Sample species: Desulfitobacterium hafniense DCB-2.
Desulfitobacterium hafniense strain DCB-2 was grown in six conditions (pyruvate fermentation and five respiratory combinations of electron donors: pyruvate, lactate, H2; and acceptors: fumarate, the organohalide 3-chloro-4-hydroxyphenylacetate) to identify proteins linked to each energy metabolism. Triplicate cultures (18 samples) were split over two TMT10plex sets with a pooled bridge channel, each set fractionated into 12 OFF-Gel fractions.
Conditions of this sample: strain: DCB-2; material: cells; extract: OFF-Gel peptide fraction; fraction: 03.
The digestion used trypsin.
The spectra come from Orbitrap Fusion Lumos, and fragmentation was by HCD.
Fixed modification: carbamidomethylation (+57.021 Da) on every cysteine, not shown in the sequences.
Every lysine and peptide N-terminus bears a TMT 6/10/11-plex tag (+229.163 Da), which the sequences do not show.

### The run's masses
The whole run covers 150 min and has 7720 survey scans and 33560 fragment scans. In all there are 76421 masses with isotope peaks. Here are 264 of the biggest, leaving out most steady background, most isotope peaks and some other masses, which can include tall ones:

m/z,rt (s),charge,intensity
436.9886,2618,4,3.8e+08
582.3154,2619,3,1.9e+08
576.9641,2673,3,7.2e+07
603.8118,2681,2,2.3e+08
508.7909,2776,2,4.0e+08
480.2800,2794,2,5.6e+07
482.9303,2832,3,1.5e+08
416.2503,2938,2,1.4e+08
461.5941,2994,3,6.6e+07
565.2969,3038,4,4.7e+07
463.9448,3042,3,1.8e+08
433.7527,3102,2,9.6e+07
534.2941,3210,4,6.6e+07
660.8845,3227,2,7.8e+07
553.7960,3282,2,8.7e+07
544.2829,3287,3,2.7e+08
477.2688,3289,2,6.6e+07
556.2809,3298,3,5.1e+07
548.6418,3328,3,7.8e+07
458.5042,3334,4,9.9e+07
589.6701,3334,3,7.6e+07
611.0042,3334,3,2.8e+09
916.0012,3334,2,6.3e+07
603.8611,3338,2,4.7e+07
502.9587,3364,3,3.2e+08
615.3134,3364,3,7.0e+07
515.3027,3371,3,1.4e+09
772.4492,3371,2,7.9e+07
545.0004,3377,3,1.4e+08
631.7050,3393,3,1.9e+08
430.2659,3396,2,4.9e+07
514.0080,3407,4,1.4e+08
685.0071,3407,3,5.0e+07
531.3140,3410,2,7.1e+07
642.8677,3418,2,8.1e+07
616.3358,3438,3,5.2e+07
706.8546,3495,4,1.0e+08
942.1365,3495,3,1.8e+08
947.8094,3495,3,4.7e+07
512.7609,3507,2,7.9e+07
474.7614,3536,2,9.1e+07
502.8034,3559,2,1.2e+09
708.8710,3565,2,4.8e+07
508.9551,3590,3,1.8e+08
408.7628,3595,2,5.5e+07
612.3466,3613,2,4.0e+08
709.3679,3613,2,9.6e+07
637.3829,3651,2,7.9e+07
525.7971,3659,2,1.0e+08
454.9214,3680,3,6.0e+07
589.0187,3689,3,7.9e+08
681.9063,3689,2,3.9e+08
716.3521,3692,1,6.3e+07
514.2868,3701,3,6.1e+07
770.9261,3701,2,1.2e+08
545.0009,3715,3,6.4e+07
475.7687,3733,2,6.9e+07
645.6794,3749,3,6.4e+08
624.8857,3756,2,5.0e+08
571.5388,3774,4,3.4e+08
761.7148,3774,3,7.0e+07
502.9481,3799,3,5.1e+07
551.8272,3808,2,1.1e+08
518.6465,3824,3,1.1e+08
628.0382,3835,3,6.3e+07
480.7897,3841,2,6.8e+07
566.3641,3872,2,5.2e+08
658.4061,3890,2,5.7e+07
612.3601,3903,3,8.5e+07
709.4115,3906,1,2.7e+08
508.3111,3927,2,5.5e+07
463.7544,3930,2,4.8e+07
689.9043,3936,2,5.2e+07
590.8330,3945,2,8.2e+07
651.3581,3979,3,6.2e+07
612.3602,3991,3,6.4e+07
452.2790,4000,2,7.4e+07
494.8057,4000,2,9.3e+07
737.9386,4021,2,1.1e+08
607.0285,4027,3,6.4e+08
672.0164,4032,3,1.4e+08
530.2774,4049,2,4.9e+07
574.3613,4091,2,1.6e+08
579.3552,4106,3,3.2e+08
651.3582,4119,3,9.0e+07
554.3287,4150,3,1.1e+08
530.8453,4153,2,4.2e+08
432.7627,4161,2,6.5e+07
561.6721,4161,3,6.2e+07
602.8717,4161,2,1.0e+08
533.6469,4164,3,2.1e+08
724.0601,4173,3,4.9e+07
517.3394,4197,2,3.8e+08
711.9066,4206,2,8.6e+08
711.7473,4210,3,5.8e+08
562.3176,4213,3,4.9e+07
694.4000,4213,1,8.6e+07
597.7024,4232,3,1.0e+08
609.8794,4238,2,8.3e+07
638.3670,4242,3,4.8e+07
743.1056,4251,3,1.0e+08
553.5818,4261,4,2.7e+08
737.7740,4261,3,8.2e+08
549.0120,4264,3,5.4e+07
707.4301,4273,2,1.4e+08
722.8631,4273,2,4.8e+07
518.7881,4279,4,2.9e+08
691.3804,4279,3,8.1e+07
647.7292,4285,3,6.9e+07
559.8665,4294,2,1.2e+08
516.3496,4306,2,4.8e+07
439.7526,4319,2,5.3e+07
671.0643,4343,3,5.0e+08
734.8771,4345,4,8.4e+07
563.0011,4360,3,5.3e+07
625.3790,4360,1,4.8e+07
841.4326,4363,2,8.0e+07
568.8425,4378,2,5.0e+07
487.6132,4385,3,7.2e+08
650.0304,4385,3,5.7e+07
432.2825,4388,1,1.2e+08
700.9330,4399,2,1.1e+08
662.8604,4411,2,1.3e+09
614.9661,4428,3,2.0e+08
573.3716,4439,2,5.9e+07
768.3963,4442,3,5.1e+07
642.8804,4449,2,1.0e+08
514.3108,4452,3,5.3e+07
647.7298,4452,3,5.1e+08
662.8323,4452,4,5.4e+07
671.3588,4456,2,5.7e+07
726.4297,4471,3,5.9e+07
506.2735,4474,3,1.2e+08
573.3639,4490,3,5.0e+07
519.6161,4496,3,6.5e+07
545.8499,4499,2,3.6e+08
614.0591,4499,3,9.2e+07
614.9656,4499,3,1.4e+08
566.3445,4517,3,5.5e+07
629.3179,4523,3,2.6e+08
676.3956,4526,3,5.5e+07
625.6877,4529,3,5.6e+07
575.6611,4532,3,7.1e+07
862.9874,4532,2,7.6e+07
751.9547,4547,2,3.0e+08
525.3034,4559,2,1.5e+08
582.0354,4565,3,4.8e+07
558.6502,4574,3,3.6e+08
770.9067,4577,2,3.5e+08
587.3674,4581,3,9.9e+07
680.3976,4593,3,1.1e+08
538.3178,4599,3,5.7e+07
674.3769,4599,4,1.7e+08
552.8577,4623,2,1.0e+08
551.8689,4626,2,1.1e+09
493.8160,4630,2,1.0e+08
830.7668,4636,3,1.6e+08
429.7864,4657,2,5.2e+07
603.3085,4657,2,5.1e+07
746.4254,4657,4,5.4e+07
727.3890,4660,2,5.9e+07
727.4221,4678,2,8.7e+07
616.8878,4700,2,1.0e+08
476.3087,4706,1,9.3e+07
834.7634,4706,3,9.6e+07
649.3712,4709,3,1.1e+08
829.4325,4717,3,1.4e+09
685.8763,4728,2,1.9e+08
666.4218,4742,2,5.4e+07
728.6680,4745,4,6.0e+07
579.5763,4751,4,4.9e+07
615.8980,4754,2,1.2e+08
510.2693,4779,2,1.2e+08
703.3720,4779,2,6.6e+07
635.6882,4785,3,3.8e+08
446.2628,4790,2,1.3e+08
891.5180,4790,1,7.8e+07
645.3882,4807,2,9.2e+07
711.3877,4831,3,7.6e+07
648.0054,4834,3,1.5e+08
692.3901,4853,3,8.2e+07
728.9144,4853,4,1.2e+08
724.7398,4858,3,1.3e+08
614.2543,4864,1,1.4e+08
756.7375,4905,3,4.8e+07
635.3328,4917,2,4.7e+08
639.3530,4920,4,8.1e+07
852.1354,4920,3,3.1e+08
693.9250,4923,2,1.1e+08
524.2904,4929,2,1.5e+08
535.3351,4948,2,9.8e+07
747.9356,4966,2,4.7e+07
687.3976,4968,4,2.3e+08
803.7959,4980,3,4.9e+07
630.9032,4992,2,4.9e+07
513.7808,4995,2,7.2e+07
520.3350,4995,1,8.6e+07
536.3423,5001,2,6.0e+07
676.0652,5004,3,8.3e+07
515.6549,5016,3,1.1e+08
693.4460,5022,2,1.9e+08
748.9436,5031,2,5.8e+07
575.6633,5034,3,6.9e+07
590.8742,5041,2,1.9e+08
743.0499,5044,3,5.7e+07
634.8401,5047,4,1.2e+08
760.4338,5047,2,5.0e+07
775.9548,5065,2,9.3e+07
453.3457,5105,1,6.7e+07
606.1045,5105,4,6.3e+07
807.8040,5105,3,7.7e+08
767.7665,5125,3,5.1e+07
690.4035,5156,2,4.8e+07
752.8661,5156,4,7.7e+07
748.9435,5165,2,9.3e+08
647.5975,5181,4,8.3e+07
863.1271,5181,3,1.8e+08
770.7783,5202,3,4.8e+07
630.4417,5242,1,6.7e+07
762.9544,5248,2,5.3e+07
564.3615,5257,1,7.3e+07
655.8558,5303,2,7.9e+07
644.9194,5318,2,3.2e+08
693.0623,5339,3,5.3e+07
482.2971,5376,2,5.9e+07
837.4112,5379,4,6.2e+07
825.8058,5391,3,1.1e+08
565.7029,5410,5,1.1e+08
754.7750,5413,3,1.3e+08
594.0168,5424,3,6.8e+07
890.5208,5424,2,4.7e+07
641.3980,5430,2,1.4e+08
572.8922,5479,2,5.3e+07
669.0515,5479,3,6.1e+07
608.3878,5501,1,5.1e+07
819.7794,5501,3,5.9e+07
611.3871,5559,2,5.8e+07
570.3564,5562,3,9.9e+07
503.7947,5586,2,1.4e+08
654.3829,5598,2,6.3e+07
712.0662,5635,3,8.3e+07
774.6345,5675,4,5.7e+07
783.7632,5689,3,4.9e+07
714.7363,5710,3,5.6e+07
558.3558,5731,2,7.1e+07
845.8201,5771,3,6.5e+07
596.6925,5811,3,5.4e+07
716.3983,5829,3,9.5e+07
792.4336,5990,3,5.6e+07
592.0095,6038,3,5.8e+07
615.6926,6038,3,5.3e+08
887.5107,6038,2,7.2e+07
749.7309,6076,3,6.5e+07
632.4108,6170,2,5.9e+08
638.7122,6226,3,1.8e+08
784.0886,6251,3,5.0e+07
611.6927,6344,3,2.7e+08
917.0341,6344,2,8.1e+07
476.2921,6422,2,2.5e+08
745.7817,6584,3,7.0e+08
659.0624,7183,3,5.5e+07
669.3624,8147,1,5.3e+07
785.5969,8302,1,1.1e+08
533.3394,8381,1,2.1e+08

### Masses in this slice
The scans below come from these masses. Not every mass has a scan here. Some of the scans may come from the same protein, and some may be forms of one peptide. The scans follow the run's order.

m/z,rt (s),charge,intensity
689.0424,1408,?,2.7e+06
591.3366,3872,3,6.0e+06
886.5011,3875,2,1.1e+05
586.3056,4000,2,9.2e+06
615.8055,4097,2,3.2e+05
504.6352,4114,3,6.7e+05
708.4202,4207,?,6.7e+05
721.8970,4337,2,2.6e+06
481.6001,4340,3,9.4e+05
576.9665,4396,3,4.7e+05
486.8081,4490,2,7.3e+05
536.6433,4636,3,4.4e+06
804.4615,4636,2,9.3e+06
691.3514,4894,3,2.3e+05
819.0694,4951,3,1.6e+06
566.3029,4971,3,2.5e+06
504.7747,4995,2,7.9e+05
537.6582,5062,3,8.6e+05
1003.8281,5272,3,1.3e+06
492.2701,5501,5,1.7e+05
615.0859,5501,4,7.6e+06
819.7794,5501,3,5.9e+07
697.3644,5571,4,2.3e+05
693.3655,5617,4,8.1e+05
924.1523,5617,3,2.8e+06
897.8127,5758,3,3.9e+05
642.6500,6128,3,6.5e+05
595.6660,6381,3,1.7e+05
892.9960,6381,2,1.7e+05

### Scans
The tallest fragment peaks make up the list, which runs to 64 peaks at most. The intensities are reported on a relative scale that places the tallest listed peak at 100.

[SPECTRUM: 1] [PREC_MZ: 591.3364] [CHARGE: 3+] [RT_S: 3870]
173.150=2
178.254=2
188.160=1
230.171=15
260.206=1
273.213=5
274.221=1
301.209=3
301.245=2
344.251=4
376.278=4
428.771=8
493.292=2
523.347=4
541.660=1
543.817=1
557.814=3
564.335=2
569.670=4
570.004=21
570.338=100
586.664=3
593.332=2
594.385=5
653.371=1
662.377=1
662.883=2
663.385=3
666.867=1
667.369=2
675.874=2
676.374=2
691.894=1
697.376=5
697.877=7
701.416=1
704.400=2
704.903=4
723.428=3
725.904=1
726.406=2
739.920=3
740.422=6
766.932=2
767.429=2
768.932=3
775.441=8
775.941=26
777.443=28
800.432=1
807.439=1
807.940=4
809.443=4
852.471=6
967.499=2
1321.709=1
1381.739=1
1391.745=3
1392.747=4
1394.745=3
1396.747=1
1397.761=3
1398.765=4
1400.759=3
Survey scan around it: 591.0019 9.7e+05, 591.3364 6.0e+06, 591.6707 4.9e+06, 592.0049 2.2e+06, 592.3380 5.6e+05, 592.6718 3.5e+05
Peptide: AM[+15.9949]KDEEAFK
Reliability: 90%
Fragment assignments: 230.171 (tag ion), 273.213 (a1), 301.209 (b1), 376.278 (y1), 523.347 (y2), 570.004 (precursor-64^3), 594.385 (y3), 662.883 (y7^2), 663.385 (y7^2 M+1), 723.428 (y4), 852.471 (y5), 967.499 (y6)

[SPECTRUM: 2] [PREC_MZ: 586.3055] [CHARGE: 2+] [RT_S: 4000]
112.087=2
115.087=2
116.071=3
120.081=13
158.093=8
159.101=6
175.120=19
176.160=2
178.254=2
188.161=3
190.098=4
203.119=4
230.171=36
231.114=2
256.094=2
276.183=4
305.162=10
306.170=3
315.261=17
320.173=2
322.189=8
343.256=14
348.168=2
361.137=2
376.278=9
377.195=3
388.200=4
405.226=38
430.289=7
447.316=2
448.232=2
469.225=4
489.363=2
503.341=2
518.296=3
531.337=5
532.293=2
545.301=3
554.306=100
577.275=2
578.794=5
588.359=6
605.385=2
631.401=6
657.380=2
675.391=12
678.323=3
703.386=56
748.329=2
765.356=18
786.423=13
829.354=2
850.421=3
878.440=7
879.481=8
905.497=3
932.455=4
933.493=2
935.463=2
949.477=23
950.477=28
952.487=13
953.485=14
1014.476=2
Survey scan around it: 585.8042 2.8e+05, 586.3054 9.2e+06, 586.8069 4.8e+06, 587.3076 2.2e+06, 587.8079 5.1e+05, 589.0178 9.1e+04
Peptide: ISTGDM[+15.9949]FR
Reliability: 99%
Fragment assignments: 112.087 (R-17 immonium), 120.081 (F immonium), 158.093 (y1-17), 175.120 (y1), 230.171 (tag ion), 305.162 (y2-17), 315.261 (a1), 322.189 (y2), 343.256 (b1), 361.137 (int. STGD), 405.226 (y3-64), 430.289 (b2), 469.225 (y3), 503.341 (a3), 531.337 (b3), 554.306 (precursor-64^2), 577.275 (y5-64), 588.359 (b4), 675.391 (a5), 678.323 (y6-64), 703.386 (b5), 765.356 (y7-64), 786.423 (b6-64), 829.354 (y7), 850.421 (b6), 933.493 (b7-64)

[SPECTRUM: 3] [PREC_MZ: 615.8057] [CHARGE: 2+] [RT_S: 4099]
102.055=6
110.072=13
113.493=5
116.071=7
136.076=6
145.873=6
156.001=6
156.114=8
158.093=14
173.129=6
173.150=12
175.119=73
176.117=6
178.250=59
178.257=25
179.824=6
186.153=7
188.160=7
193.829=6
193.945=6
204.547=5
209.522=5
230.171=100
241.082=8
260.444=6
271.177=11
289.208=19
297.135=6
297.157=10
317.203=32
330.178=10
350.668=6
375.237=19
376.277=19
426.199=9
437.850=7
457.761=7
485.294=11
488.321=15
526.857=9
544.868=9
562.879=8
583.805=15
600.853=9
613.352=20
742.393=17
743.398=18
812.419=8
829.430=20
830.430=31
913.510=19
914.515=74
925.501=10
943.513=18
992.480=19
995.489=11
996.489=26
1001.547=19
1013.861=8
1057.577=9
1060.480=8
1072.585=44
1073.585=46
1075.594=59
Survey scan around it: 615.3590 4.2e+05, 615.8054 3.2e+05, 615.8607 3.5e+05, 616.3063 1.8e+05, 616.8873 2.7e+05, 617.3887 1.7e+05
Peptide: unknown
Some peaks fit a peptide that may have been co-isolated: SPAQESLLR (2+), giving 175.119 (y1), 485.294 (b3), 488.321 (y4), 613.352 (b4), 742.393 (b5), 829.430 (b6), 913.510 (y8)

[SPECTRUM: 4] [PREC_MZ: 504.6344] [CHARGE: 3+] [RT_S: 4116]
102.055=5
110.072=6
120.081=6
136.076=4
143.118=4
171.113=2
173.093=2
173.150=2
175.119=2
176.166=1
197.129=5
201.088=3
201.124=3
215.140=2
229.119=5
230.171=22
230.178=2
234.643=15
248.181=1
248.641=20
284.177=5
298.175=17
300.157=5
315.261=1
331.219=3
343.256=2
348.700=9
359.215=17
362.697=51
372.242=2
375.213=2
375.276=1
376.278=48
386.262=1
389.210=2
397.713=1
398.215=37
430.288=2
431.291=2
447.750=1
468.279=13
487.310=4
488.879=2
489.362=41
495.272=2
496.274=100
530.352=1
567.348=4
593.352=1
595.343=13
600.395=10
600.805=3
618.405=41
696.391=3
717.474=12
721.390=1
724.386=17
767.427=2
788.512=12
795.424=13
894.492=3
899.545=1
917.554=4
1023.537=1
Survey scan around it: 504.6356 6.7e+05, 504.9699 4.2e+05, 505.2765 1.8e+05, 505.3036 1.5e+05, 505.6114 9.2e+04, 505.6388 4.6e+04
Peptide: EHVEAVELK
Reliability: 99%
Fragment assignments: 102.055 (E immonium), 110.072 (H immonium), 143.118 (int. AV-28), 171.113 (int. AV), 173.093 (int. EA-28), 201.088 (int. EA), 201.124 (int. VE-28), 229.119 (int. VE), 230.171 (tag ion), 248.641 (b2^2), 298.175 (b3^2), 300.157 (int. VEA), 331.219 (a1), 359.215 (b1), 362.697 (b4^2), 376.278 (y1), 389.210 (b5-18^2), 398.215 (b5^2), 447.750 (b6^2), 468.279 (a2), 489.362 (y2), 496.274 (b2), 567.348 (a3), 595.343 (b3), 600.395 (y3-18), 618.405 (y3), 696.391 (a4), 717.474 (y4), 724.386 (b4), 767.427 (a5), 788.512 (y5), 795.424 (b5), 894.492 (b6), 899.545 (y6-18), 917.554 (y6), 1023.537 (b7)

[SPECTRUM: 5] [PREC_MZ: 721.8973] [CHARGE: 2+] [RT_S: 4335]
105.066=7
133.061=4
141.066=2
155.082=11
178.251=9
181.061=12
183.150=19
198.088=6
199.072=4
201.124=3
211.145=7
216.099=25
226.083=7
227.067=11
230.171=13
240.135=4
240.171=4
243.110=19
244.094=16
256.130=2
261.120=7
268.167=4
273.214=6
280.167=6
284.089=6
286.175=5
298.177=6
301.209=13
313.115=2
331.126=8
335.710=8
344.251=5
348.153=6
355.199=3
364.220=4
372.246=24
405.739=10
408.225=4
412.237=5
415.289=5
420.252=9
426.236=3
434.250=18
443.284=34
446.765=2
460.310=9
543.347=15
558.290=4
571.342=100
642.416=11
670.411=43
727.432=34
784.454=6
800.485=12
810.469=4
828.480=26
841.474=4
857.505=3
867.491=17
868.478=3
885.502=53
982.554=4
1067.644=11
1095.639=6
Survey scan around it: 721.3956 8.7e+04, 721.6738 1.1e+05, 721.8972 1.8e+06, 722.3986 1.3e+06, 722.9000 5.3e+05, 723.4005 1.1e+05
Peptide: AAAQVGTGPLSQN
Reliability: 99%
Fragment assignments: 133.061 (y1), 155.082 (int. GP), 183.150 (int. PL-28), 198.088 (int. SQ-18), 201.124 (int. LS), 211.145 (int. PL), 216.099 (int. SQ), 230.171 (tag ion), 243.110 (y2-18), 244.094 (y2-17), 256.130 (int. TGP), 261.120 (y2), 268.167 (int. GPL), 273.214 (a1), 280.167 (int. PLS-18), 298.177 (int. PLS), 301.209 (b1), 331.126 (y3-17), 344.251 (a2), 348.153 (y3), 355.199 (int. GPLS), 372.246 (b2), 415.289 (a3), 426.236 (int. PLSQ), 443.284 (b3), 543.347 (a4), 558.290 (y5), 571.342 (b4), 642.416 (a5), 670.411 (b5), 727.432 (b6), 800.485 (a7), 810.469 (b7-18), 828.480 (b7), 857.505 (a8), 867.491 (b8-18), 868.478 (b8-17), 885.502 (b8), 982.554 (b9), 1067.644 (a10), 1095.639 (b10)

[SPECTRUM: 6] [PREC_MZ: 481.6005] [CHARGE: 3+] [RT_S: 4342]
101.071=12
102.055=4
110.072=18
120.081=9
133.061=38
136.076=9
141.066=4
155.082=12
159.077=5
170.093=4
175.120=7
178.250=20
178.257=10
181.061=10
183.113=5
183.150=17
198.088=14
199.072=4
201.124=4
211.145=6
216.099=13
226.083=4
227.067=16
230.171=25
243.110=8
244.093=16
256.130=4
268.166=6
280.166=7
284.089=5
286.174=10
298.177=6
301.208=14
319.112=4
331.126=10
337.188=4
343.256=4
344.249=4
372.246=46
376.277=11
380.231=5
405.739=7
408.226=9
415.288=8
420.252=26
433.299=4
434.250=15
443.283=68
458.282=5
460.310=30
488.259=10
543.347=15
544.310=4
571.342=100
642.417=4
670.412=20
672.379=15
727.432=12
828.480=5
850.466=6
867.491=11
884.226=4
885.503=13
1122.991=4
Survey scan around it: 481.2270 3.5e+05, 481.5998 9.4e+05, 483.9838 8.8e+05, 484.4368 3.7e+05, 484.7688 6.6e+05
Same neutral mass as scan 5, at another charge and at about the same time. Shared peaks include that scan's b2, b3, b4, b5, b6, b7, b8 and y1.
Peptide: AAAQVGTGPLSQN
Reliability: 99%
Fragment assignments: 101.071 (Q immonium), 133.061 (y1), 141.066 (int. GT-18), 155.082 (int. GP), 159.077 (int. GT), 183.113 (int. LS-18), 183.150 (int. PL-28), 198.088 (int. SQ-18), 201.124 (int. LS), 211.145 (int. PL), 216.099 (int. SQ), 230.171 (tag ion), 243.110 (y2-18), 244.093 (y2-17), 256.130 (int. TGP), 268.166 (int. GPL), 280.166 (int. PLS-18), 298.177 (int. PLS), 301.208 (b1), 331.126 (y3-17), 344.249 (a2), 372.246 (b2), 415.288 (a3), 443.283 (b3), 543.347 (a4), 571.342 (b4), 642.417 (a5), 670.412 (b5), 727.432 (b6), 828.480 (b7), 867.491 (b8-18), 885.503 (b8)

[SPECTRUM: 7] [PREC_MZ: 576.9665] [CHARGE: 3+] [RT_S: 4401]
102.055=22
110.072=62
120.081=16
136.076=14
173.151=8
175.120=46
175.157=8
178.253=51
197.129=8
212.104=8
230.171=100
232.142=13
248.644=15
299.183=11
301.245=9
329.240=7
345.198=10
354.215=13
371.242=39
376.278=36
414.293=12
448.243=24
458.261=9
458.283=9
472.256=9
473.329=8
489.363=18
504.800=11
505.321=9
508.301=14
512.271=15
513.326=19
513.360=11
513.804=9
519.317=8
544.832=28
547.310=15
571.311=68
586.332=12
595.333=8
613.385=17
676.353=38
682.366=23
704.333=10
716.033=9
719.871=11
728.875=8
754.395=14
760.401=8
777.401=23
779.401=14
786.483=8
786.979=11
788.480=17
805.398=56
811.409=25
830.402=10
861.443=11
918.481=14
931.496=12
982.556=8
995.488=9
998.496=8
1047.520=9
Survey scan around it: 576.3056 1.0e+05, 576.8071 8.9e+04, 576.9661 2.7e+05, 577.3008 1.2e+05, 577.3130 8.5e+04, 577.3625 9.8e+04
Peptide: W[+31.9898]VEELESSHPVR
Reliability: 90%
Fragment assignments: 102.055 (E immonium), 110.072 (H immonium), 175.120 (y1), 230.171 (tag ion), 354.215 (y3-17), 371.242 (y3), 448.243 (b1), 508.301 (y4), 519.317 (a2), 547.310 (b2), 595.333 (y5), 676.353 (b3), 682.366 (y6), 777.401 (a4), 805.398 (b4), 811.409 (y7), 918.481 (b5), 1047.520 (b6)

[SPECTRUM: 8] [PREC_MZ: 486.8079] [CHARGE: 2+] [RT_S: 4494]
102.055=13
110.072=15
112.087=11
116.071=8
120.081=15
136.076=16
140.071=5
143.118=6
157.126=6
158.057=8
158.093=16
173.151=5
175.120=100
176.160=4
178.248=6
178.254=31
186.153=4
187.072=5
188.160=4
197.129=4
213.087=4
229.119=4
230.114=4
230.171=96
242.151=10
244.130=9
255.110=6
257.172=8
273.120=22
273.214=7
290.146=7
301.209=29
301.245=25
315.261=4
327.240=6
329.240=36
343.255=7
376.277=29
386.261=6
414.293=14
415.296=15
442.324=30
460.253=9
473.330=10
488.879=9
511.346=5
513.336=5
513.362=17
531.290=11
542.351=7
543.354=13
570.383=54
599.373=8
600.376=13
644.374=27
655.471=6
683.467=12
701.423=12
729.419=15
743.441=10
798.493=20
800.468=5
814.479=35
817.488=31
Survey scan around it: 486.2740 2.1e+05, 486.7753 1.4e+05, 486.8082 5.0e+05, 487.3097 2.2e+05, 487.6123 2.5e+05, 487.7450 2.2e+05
Peptide: VLAGIDR
Reliability: 98%
Fragment assignments: 112.087 (R-17 immonium), 158.093 (y1-17), 175.120 (y1), 230.171 (tag ion), 242.151 (int. LAG), 273.120 (y2-17), 290.146 (y2), 301.245 (a1), 329.240 (b1), 442.324 (b2), 460.253 (y4), 513.362 (b3), 531.290 (y5), 570.383 (b4), 644.374 (y6), 655.471 (a5), 683.467 (b5), 798.493 (b6)

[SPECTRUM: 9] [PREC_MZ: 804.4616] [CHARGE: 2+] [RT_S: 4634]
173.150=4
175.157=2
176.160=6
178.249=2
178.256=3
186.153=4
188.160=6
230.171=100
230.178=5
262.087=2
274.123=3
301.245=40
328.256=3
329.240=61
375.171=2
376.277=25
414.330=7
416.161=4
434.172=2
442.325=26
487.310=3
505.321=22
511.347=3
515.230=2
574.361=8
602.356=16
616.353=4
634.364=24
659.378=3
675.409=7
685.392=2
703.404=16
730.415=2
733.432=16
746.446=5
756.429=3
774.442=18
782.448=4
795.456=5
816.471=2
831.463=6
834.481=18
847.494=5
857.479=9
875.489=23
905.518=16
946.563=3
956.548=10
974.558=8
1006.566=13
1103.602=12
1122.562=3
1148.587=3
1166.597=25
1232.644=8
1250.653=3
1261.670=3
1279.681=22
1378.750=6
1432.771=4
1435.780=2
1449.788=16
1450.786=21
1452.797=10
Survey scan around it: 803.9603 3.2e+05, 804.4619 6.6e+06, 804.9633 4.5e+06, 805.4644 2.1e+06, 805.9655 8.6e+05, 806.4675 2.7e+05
Peptide: VICTATVEEK
Reliability: 99%
Fragment assignments: 230.171 (tag ion), 262.087 (int. CT), 274.123 (int. IC), 301.245 (a1), 329.240 (b1), 375.171 (int. ICT), 376.277 (y1), 414.330 (a2), 434.172 (int. CTAT), 442.325 (b2), 487.310 (y2-18), 505.321 (y2), 574.361 (a3), 602.356 (b3), 616.353 (y3-18), 634.364 (y3), 675.409 (a4), 685.392 (b4-18), 703.404 (b4), 733.432 (y4), 746.446 (a5), 756.429 (b5-18), 774.442 (b5), 795.456 (precursor-18^2), 816.471 (y5-18), 834.481 (y5), 847.494 (a6), 857.479 (b6-18), 875.489 (b6), 905.518 (y6), 946.563 (a7), 956.548 (b7-18), 974.558 (b7), 1006.566 (y7), 1103.602 (b8), 1148.587 (y8-18), 1166.597 (y8), 1232.644 (b9), 1261.670 (y9-18), 1279.681 (y9)

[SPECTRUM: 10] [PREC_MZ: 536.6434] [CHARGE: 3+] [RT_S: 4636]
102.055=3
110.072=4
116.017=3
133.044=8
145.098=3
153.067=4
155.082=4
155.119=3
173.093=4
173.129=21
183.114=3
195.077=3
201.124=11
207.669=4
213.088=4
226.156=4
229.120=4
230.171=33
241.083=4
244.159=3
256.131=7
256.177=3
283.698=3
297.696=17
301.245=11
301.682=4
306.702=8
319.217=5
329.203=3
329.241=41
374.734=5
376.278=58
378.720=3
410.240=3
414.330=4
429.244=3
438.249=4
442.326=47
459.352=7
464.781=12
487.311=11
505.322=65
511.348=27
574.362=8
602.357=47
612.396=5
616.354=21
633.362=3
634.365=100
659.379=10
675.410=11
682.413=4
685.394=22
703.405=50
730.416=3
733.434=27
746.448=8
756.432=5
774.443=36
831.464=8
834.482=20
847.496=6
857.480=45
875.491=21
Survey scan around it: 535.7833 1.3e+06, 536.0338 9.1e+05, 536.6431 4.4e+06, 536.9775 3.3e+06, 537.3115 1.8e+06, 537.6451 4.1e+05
The same neutral mass as scan 9, in a different charge state and at about the same time. Recurring here: that scan's b4, b5, b6, y1, y2, y3, y4 and y5.
Peptide: VICTATVEEK
Reliability: 99%
Fragment assignments: 102.055 (E immonium), 133.044 (C(cam) immonium), 145.098 (int. TA-28), 155.082 (int. TA-18), 173.093 (int. TA), 173.129 (int. TV-28), 183.114 (int. TV-18), 201.124 (int. TV), 229.120 (int. VE), 230.171 (tag ion), 244.159 (y2-18^2), 301.245 (a1), 329.241 (b1), 376.278 (y1), 414.330 (a2), 442.326 (b2), 487.311 (y2-18), 505.322 (y2), 574.362 (a3), 602.357 (b3), 616.354 (y3-18), 634.365 (y3), 675.410 (a4), 685.394 (b4-18), 703.405 (b4), 733.434 (y4), 746.448 (a5), 756.432 (b5-18), 774.443 (b5), 834.482 (y5), 847.496 (a6), 857.480 (b6-18), 875.491 (b6)

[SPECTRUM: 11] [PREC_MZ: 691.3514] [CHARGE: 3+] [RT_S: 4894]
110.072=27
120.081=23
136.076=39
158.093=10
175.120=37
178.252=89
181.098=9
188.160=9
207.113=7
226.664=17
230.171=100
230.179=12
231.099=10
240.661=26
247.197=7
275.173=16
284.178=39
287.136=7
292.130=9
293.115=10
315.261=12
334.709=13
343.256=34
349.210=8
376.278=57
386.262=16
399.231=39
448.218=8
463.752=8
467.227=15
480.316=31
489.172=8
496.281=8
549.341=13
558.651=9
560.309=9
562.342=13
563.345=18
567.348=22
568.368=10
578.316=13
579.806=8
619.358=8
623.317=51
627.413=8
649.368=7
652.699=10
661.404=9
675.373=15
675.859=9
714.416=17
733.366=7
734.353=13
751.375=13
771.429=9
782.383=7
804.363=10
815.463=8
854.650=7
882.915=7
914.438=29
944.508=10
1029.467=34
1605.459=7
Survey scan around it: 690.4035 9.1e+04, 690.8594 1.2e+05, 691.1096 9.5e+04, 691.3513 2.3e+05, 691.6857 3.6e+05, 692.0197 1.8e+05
Peptide: IHSFTEVDYQGVYER
Reliability: 99%
Fragment assignments: 110.072 (H immonium), 120.081 (F immonium), 136.076 (Y immonium), 158.093 (y1-17), 175.120 (y1), 230.171 (tag ion), 231.099 (int. TE), 240.661 (b2^2), 275.173 (b3-18^2), 284.178 (b3^2), 287.136 (y2-17), 292.130 (int. YQ), 293.115 (int. YE), 315.261 (a1), 343.256 (b1), 399.231 (b5-18^2), 448.218 (int. YQGV), 463.752 (b6-18^2), 467.227 (y3), 480.316 (b2), 549.341 (b3-18), 567.348 (b3), 579.806 (b8^2), 623.317 (y5), 714.416 (b4), 733.366 (y6-18), 734.353 (y6-17), 751.375 (y6), 815.463 (b5), 914.438 (y7), 944.508 (b6), 1029.467 (y8)

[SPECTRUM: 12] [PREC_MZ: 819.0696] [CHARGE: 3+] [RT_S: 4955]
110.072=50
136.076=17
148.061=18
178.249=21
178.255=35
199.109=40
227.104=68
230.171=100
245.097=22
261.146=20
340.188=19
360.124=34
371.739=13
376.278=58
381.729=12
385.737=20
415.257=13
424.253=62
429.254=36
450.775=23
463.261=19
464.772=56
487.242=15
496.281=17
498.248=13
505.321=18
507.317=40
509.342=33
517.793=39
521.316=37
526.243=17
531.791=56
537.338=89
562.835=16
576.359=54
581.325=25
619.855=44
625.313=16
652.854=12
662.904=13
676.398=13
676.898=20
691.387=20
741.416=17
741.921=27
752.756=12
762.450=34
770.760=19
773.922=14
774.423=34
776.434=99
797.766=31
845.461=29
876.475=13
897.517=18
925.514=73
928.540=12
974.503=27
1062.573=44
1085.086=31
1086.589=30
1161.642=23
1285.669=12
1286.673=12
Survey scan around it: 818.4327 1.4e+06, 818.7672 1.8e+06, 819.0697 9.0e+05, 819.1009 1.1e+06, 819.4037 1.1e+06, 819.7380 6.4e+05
Peptide: GHIPGAYHVPSYPM[+15.9949]DTPELE
Reliability: 70%
Alternatives: GHIPGAYHVP[+15.9949]SYPMDTPELE (10%); GHIPGAYHVPSYP[+15.9949]MDTPELE (10%)
Fragment assignments, assuming the first: 110.072 (H immonium), 136.076 (Y immonium), 148.061 (y1), 230.171 (tag ion), 261.146 (y2), 340.188 (int. PEL), 360.124 (int. PM[+15.9949]D), 381.729 (b6^2), 424.253 (b2), 463.261 (b7^2), 487.242 (y4), 509.342 (a3), 526.243 (int. PGAYH), 531.791 (b8^2), 537.338 (b3), 581.325 (b9^2), 625.313 (int. PGAYHV), 762.450 (b6), 897.517 (a7), 925.514 (b7), 1062.573 (b8), 1161.642 (b9)

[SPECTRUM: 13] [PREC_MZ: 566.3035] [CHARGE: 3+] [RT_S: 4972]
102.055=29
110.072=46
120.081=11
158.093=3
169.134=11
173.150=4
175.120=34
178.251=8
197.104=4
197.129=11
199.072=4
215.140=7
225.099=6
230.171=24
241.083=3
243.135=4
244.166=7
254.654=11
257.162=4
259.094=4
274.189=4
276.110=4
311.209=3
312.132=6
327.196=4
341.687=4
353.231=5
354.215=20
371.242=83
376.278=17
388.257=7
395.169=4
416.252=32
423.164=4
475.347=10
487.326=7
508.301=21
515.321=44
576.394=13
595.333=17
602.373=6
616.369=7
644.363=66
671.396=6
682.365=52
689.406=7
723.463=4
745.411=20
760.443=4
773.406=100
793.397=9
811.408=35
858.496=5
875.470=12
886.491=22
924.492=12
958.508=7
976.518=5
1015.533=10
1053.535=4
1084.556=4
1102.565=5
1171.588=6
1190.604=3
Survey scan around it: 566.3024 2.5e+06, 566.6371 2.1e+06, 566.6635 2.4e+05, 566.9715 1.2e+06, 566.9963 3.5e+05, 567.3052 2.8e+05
Relative to scan 7, this peptide measures about 31.99 Da lighter. Shared peaks include that scan's y1, y3, y4, y5, y6 and y7. Shifted by that mass: scan 7's b1 to 416.252, b2 to 515.321, b3 to 644.363, b4 to 773.406, b5 to 886.491.
Peptide: WVEELESSHPVR
Reliability: 99%
Fragment assignments: 102.055 (E immonium), 110.072 (H immonium), 158.093 (y1-17), 169.134 (int. PV-28), 175.120 (y1), 197.104 (int. SH-28), 197.129 (int. PV), 215.140 (int. EL-28), 225.099 (int. SH), 230.171 (tag ion), 241.083 (int. EE-18), 243.135 (int. EL), 254.654 (y4^2), 257.162 (y2-17), 259.094 (int. EE), 274.189 (y2), 312.132 (int. SSH), 341.687 (y6^2), 353.231 (y3-18), 354.215 (y3-17), 371.242 (y3), 388.257 (a1), 416.252 (b1), 487.326 (a2), 508.301 (y4), 515.321 (b2), 595.333 (y5), 616.369 (a3), 644.363 (b3), 682.365 (y6), 745.411 (a4), 773.406 (b4), 793.397 (y7-18), 811.408 (y7), 858.496 (a5), 886.491 (b5), 924.492 (y8), 1015.533 (b6), 1053.535 (y9), 1084.556 (b7-18), 1102.565 (b7), 1171.588 (b8-18)

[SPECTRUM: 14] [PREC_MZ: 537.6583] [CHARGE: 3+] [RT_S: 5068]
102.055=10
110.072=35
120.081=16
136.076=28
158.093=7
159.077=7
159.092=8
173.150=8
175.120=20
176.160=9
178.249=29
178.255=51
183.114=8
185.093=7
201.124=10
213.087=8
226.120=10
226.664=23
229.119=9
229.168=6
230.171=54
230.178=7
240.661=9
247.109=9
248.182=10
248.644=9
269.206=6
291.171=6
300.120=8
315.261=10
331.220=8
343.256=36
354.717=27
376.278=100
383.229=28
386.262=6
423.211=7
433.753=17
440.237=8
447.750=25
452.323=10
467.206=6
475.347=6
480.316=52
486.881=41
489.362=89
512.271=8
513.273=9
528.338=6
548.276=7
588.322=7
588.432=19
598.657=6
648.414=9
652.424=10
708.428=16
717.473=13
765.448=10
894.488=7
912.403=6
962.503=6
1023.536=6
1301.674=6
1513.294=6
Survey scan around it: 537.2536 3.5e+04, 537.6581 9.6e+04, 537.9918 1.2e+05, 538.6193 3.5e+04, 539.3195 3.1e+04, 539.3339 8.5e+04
Peptide: LHLDGEEVLK
Reliability: 99%
Fragment assignments: 102.055 (E immonium), 110.072 (H immonium), 201.124 (int. LD-28), 229.119 (int. LD), 230.171 (tag ion), 240.661 (b2^2), 315.261 (a1), 343.256 (b1), 354.717 (b4^2), 376.278 (y1), 383.229 (b5^2), 447.750 (b6^2), 452.323 (a2), 480.316 (b2), 489.362 (y2), 512.271 (b7^2), 588.432 (y3), 708.428 (b4), 717.473 (y4), 765.448 (b5), 894.488 (b6), 1023.536 (b7)

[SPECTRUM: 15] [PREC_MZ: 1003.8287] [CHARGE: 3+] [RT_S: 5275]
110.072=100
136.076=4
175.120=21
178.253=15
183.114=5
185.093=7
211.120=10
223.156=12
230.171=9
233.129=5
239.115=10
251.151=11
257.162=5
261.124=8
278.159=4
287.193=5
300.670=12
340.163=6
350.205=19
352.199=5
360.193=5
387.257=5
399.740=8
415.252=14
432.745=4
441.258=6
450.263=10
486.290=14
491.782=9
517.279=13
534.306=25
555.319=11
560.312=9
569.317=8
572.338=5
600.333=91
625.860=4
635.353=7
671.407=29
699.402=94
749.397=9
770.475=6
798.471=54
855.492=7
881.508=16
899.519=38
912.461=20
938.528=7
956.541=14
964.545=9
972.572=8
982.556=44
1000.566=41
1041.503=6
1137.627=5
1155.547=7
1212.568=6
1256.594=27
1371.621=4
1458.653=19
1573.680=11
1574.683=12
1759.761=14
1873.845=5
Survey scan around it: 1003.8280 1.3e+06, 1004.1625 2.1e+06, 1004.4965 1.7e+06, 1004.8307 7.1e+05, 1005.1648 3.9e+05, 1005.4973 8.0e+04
Peptide: GQANVVTTHLWDSDTNEYNTPYVR
Reliability: 99%
Fragment assignments: 110.072 (H immonium), 136.076 (Y immonium), 175.120 (y1), 211.120 (int. TH-28), 223.156 (int. HL-28), 230.171 (tag ion), 233.129 (int. PY-28), 239.115 (int. TH), 251.151 (int. HL), 257.162 (y2-17), 261.124 (int. PY), 287.193 (b1), 340.163 (int. TTH), 352.199 (int. THL), 360.193 (int. PYV), 387.257 (a2), 415.252 (b2), 486.290 (b3), 517.279 (y4-17), 534.306 (y4), 560.312 (b9-18^2), 569.317 (b9^2), 572.338 (a4), 600.333 (b4), 625.860 (b10^2), 635.353 (y5), 671.407 (a5), 699.402 (b5), 749.397 (y6), 770.475 (a6), 798.471 (b6), 881.508 (b7-18), 899.519 (b7), 912.461 (y7), 972.572 (a8), 982.556 (b8-18), 1000.566 (b8), 1041.503 (y8), 1137.627 (b9), 1155.547 (y9), 1256.594 (y10), 1371.621 (y11), 1458.653 (y12), 1573.680 (y13), 1574.683 (y13 M+1), 1759.761 (y14)

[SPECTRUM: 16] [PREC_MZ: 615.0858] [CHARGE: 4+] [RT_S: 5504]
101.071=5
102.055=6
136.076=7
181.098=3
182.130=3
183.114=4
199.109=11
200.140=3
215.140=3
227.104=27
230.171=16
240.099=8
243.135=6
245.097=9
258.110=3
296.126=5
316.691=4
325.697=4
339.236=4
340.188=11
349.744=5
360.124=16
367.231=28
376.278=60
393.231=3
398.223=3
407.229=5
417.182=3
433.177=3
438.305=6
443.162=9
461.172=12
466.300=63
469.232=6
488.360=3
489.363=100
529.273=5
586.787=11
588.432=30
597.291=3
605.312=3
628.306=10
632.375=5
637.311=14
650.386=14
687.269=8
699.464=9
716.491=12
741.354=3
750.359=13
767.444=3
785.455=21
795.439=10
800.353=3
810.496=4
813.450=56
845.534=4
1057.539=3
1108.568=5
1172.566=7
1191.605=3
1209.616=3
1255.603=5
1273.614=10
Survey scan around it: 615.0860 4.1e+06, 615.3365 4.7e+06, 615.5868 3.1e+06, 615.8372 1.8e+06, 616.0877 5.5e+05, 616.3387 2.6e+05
Peptide: HVPSYPM[+15.9949]DTPELEQVLK
Reliability: 80%
Alternatives: HVPSYP[+15.9949]MDTPELEQVLK (15%)
Fragment assignments, assuming the first: 101.071 (Q immonium), 102.055 (E immonium), 136.076 (Y immonium), 181.098 (int. TP-18), 199.109 (int. TP), 215.140 (int. EL-28), 227.104 (int. PE), 230.171 (tag ion), 240.099 (int. EQ-18), 243.135 (int. EL), 245.097 (int. PM[+15.9949]), 258.110 (int. EQ), 316.691 (b4-18^2), 325.697 (b4^2), 339.236 (a1), 340.188 (int. PEL), 360.124 (int. PM[+15.9949]D), 367.231 (b1), 376.278 (y1), 398.223 (b5-18^2), 407.229 (b5^2), 438.305 (a2), 461.172 (int. PM[+15.9949]DT), 466.300 (b2), 469.232 (int. PELE), 489.363 (y2), 529.273 (b7^2), 586.787 (b8^2), 588.432 (y3), 597.291 (int. PELEQ), 628.306 (b9-18^2), 632.375 (b4-18), 637.311 (b9^2), 650.386 (b4), 687.269 (int. PM[+15.9949]DTPE), 699.464 (y4-17), 716.491 (y4), 741.354 (b11-18^2), 750.359 (b11^2), 785.455 (a5), 795.439 (b5-18), 813.450 (b5), 845.534 (y5), 1057.539 (b7), 1108.568 (b8-64), 1172.566 (b8), 1209.616 (b9-64), 1255.603 (b9-18), 1273.614 (b9)

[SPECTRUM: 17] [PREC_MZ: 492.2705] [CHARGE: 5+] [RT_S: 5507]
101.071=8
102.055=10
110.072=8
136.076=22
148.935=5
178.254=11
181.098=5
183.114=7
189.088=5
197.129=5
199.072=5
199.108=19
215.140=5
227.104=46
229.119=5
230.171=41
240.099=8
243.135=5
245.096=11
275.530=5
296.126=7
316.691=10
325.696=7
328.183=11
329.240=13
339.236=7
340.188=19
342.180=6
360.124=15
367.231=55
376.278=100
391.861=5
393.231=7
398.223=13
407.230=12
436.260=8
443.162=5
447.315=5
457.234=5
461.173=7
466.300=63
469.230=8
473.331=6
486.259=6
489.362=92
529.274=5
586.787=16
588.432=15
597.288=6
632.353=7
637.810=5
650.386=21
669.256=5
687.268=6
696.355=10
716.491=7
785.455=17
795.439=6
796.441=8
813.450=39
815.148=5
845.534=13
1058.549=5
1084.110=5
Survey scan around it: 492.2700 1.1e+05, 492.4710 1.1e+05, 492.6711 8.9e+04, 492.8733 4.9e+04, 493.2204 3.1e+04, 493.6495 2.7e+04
Peptide: HVPSYPM[+15.9949]DTPELEQVLK
Reliability: 85%
Alternatives: HVPSYP[+15.9949]MDTPELEQVLK (10%)
Fragment assignments, assuming the first: 101.071 (Q immonium), 102.055 (E immonium), 110.072 (H immonium), 136.076 (Y immonium), 181.098 (int. TP-18), 197.129 (int. VP), 199.108 (int. TP), 215.140 (int. EL-28), 227.104 (int. PE), 230.171 (tag ion), 243.135 (int. EL), 245.096 (int. PM[+15.9949]), 316.691 (b4-18^2), 325.696 (b4^2), 339.236 (a1), 340.188 (int. PEL), 360.124 (int. PM[+15.9949]D), 367.231 (b1), 376.278 (y1), 398.223 (b5-18^2), 407.230 (b5^2), 461.173 (int. PM[+15.9949]DT), 466.300 (b2), 469.230 (int. PELE), 489.362 (y2), 529.274 (b7^2), 586.787 (b8^2), 588.432 (y3), 597.288 (int. PELEQ), 650.386 (b4), 687.268 (int. PM[+15.9949]DTPE), 696.355 (int. PELEQV), 716.491 (y4), 785.455 (a5), 795.439 (b5-18), 813.450 (b5), 845.534 (y5)

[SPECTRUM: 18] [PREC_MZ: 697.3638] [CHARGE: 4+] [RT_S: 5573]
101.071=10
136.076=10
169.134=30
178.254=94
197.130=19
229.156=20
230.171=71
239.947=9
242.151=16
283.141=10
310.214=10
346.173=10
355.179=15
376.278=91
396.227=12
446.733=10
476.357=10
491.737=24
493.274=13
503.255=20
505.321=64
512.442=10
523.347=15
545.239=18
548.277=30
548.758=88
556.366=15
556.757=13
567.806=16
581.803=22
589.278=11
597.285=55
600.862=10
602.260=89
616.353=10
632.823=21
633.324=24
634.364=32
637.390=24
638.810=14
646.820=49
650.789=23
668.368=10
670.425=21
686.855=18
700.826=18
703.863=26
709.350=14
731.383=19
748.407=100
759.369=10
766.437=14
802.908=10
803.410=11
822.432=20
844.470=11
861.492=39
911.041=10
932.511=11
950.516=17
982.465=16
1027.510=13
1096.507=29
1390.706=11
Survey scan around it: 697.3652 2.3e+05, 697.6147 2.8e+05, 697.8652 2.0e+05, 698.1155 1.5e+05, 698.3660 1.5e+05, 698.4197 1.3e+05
Peptide: GCH[+15.9949]ESLCNPVLQATLLNEEK
Reliability: 35%
Alternatives: none of these (65%)
Fragment assignments: 101.071 (Q immonium), 230.171 (tag ion), 310.214 (int. PVL), 376.278 (y1), 505.321 (y2), 545.239 (b7^2), 602.260 (b8^2), 616.353 (y3-18), 634.364 (y3), 650.789 (b9^2), 731.383 (y4-17), 748.407 (y4), 844.470 (y5-17), 861.492 (y5)

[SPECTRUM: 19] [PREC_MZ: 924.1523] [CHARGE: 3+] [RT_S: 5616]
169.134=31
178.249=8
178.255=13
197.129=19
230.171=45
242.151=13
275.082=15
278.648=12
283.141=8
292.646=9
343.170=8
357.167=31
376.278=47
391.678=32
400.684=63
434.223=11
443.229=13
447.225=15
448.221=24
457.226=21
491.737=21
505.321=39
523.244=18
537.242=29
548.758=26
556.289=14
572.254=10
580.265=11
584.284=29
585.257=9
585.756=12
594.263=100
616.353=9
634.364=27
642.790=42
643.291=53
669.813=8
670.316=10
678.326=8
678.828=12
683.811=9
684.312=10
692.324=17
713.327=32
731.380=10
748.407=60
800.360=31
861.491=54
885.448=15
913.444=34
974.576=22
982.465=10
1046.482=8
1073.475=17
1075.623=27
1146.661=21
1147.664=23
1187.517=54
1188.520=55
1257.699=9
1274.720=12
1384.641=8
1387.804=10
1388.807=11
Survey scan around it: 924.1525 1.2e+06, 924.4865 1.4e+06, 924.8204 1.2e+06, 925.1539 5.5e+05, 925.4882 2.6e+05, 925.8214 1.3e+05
Peptide: GCHESLCNPVLQATLLNEEK
Reliability: 99%
Fragment assignments: 169.134 (int. PV-28), 197.129 (int. PV), 230.171 (tag ion), 242.151 (int. LQ), 275.082 (int. CN), 292.646 (b3^2), 357.167 (b4^2), 376.278 (y1), 391.678 (b5-18^2), 400.684 (b5^2), 447.225 (b2), 448.221 (b6-18^2), 457.226 (b6^2), 505.321 (y2), 537.242 (b7^2), 556.289 (a3), 584.284 (b3), 585.257 (b8-18^2), 585.756 (b8-18^2 M+1), 594.263 (b8^2), 616.353 (y3-18), 634.364 (y3), 642.790 (b9^2), 643.291 (b9^2 M+1), 683.811 (b10-17^2), 684.312 (b10-17^2 M+1), 692.324 (b10^2), 713.327 (b4), 731.380 (y4-17), 748.407 (y4), 800.360 (b5), 861.491 (y5), 885.448 (a6), 913.444 (b6), 974.576 (y6), 1073.475 (b7), 1075.623 (y7), 1146.661 (y8), 1147.664 (y8 M+1), 1187.517 (b8), 1188.520 (b8 M+1), 1257.699 (y9-17), 1274.720 (y9), 1387.804 (y10), 1388.807 (y10 M+1)

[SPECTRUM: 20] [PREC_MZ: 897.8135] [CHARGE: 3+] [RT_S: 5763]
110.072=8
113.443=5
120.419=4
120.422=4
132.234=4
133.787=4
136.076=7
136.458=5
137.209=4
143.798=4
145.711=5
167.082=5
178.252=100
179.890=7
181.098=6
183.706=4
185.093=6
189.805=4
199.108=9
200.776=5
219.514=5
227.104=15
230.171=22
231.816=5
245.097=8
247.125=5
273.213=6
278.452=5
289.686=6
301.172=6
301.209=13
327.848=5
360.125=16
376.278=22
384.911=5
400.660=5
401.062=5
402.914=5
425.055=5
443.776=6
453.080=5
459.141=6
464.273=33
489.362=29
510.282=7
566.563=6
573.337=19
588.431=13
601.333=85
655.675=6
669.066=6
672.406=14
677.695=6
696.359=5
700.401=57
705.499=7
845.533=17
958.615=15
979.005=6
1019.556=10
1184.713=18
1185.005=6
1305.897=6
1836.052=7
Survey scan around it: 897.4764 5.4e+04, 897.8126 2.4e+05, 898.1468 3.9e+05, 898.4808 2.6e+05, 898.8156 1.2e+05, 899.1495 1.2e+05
Against scan 17, the neutral mass is about 234.10 Da heavier. The peaks in common include scan 17's y1, y2, y3 and y5. Shifted by that mass: that scan's b1 to 601.333 (b3 here), b2 to 700.401 (b4 here).
Peptide: AYHVPSYPM[+15.9949]DTPELEQVLK
Reliability: 75%
Alternatives: AYHVP[+15.9949]SYPMDTPELEQVLK (10%); AYHVPSYP[+15.9949]MDTPELEQVLK (10%)
Fragment assignments, assuming the first: 110.072 (H immonium), 136.076 (Y immonium), 167.082 (int. PS-18), 181.098 (int. TP-18), 185.093 (int. PS), 199.108 (int. TP), 227.104 (int. PE), 230.171 (tag ion), 245.097 (int. PM[+15.9949]), 273.213 (a1), 301.172 (b3^2), 301.209 (b1), 360.125 (int. PM[+15.9949]D), 376.278 (y1), 464.273 (b2), 489.362 (y2), 573.337 (a3), 588.431 (y3), 601.333 (b3), 672.406 (a4), 696.359 (int. PELEQV), 700.401 (b4), 845.533 (y5), 958.615 (y6), 1184.713 (y8)

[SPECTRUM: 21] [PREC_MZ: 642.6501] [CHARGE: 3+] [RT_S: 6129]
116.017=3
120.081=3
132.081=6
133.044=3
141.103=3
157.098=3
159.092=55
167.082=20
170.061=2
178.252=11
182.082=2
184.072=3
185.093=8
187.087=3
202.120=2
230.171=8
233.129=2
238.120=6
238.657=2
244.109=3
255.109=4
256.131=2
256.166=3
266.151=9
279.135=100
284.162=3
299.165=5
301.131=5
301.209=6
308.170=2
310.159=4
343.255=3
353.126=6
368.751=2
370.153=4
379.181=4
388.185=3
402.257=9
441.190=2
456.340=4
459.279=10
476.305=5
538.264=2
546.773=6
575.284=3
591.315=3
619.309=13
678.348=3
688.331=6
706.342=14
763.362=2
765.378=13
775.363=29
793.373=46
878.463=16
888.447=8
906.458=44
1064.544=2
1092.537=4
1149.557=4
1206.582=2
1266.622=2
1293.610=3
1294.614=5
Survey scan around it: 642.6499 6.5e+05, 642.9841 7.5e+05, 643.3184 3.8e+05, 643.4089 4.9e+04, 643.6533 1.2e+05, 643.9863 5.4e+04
Peptide: not identified

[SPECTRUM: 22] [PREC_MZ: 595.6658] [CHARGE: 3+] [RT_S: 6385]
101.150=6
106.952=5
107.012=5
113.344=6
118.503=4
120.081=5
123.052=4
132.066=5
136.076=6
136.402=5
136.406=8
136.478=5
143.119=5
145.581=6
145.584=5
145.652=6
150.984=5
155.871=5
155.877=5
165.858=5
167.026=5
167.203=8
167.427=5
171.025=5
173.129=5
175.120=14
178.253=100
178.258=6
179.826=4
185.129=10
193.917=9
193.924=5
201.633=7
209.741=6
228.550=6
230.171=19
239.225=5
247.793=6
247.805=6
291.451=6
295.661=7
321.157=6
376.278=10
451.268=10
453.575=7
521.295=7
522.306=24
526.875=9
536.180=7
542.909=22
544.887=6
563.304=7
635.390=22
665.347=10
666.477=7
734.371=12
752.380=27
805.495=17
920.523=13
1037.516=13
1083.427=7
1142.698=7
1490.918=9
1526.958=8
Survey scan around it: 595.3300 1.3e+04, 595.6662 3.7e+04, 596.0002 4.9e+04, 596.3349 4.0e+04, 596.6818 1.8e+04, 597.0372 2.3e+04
Peptide: QYSGSIDGLIALYR
Reliability: 99%
Fragment assignments: 136.076 (Y immonium), 175.120 (y1), 230.171 (tag ion), 321.157 (y2-17), 451.268 (y3), 521.295 (b2), 522.306 (y4), 635.390 (y5), 665.347 (b4), 734.371 (b5-18), 752.380 (b5), 805.495 (y7), 920.523 (y8), 1037.516 (b8)

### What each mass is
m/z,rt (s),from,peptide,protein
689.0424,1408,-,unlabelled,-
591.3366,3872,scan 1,AM[+15.9949]KDEEAFK,Type I-B CRISPR-associated protein Cas8b/Csh1 (B8FSG5)
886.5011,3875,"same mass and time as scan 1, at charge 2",AM[+15.9949]KDEEAFK,Type I-B CRISPR-associated protein Cas8b/Csh1 (B8FSG5)
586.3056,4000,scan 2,ISTGDM[+15.9949]FR,adk
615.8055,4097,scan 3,unlabelled,-
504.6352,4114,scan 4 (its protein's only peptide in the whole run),EHVEAVELK,FAD-dependent pyridine nucleotide-disulphide oxidoreductase (B8FX60) (rests on one peptide)
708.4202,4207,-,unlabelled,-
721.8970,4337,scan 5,AAAQVGTGPLSQN,rph
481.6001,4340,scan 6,AAAQVGTGPLSQN,rph
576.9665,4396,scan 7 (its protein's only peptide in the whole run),W[+31.9898]VEELESSHPVR,Stage IV sporulation protein A (B8G2P6) (rests on one peptide)
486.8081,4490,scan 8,VLAGIDR,Type I-B CRISPR-associated protein Cas8b/Csh1 (B8FSG5)
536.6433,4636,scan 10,VICTATVEEK,rph
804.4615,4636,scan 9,VICTATVEEK,rph
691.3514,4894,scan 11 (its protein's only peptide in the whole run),IHSFTEVDYQGVYER,ATP-dependent DNA helicase replicase (B8FST8) (rests on one peptide)
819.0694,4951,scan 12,GHIPGAYHVPSYPM[+15.9949]DTPELE (site uncertain),Rhodanese domain protein (B8FS94)
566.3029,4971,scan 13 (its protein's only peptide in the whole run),WVEELESSHPVR,Stage IV sporulation protein A (B8G2P6) (rests on one peptide)
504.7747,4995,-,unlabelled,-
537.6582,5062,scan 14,LHLDGEEVLK,Type I-B CRISPR-associated protein Cas8b/Csh1 (B8FSG5)
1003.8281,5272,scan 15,GQANVVTTHLWDSDTNEYNTPYVR,"DNA binding domain protein, excisionase family (B8FWR4)"
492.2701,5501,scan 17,HVPSYPM[+15.9949]DTPELEQVLK (site uncertain),Rhodanese domain protein (B8FS94)
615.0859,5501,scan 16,HVPSYPM[+15.9949]DTPELEQVLK (site uncertain),Rhodanese domain protein (B8FS94)
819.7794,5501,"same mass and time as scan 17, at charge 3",HVPSYPM[+15.9949]DTPELEQVLK (site uncertain),Rhodanese domain protein (B8FS94)
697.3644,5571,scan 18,GCH[+15.9949]ESLCNPVLQATLLNEEK (only a guess),"Metal-binding protein (B8FWS8), if the peptide is right"
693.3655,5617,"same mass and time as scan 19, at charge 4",GCHESLCNPVLQATLLNEEK,Metal-binding protein (B8FWS8)
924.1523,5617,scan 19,GCHESLCNPVLQATLLNEEK,Metal-binding protein (B8FWS8)
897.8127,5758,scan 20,AYHVPSYPM[+15.9949]DTPELEQVLK (site uncertain),Rhodanese domain protein (B8FS94)
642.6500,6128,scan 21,unlabelled,-
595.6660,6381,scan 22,QYSGSIDGLIALYR,"DNA binding domain protein, excisionase family (B8FWR4)"
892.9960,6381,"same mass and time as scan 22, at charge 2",QYSGSIDGLIALYR,"DNA binding domain protein, excisionase family (B8FWR4)"

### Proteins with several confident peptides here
- Scans 1, 8 and 14: 3 peptides of Type I-B CRISPR-associated protein Cas8b/Csh1 (Dhaf_3939, B8FSG5). These scans cover residues 112-120, 206-215 and 372-378 of its 685 residues.
- Scans 5, 6, 9 and 10: 2 peptides of Ribonuclease PH (rph, B8FVJ2). These scans cover residues 38-47 and 235-247 of its 247 residues.
- Scans 12, 16, 17 and 20: 3 peptides of Rhodanese domain protein (Dhaf_3866, B8FS94). These scans cover residues 77-100 of its 166 residues.
- Scans 15 and 22: 2 peptides of DNA binding domain protein, excisionase family (Dhaf_4561, B8FWR4). These scans cover residues 132-169 of its 335 residues.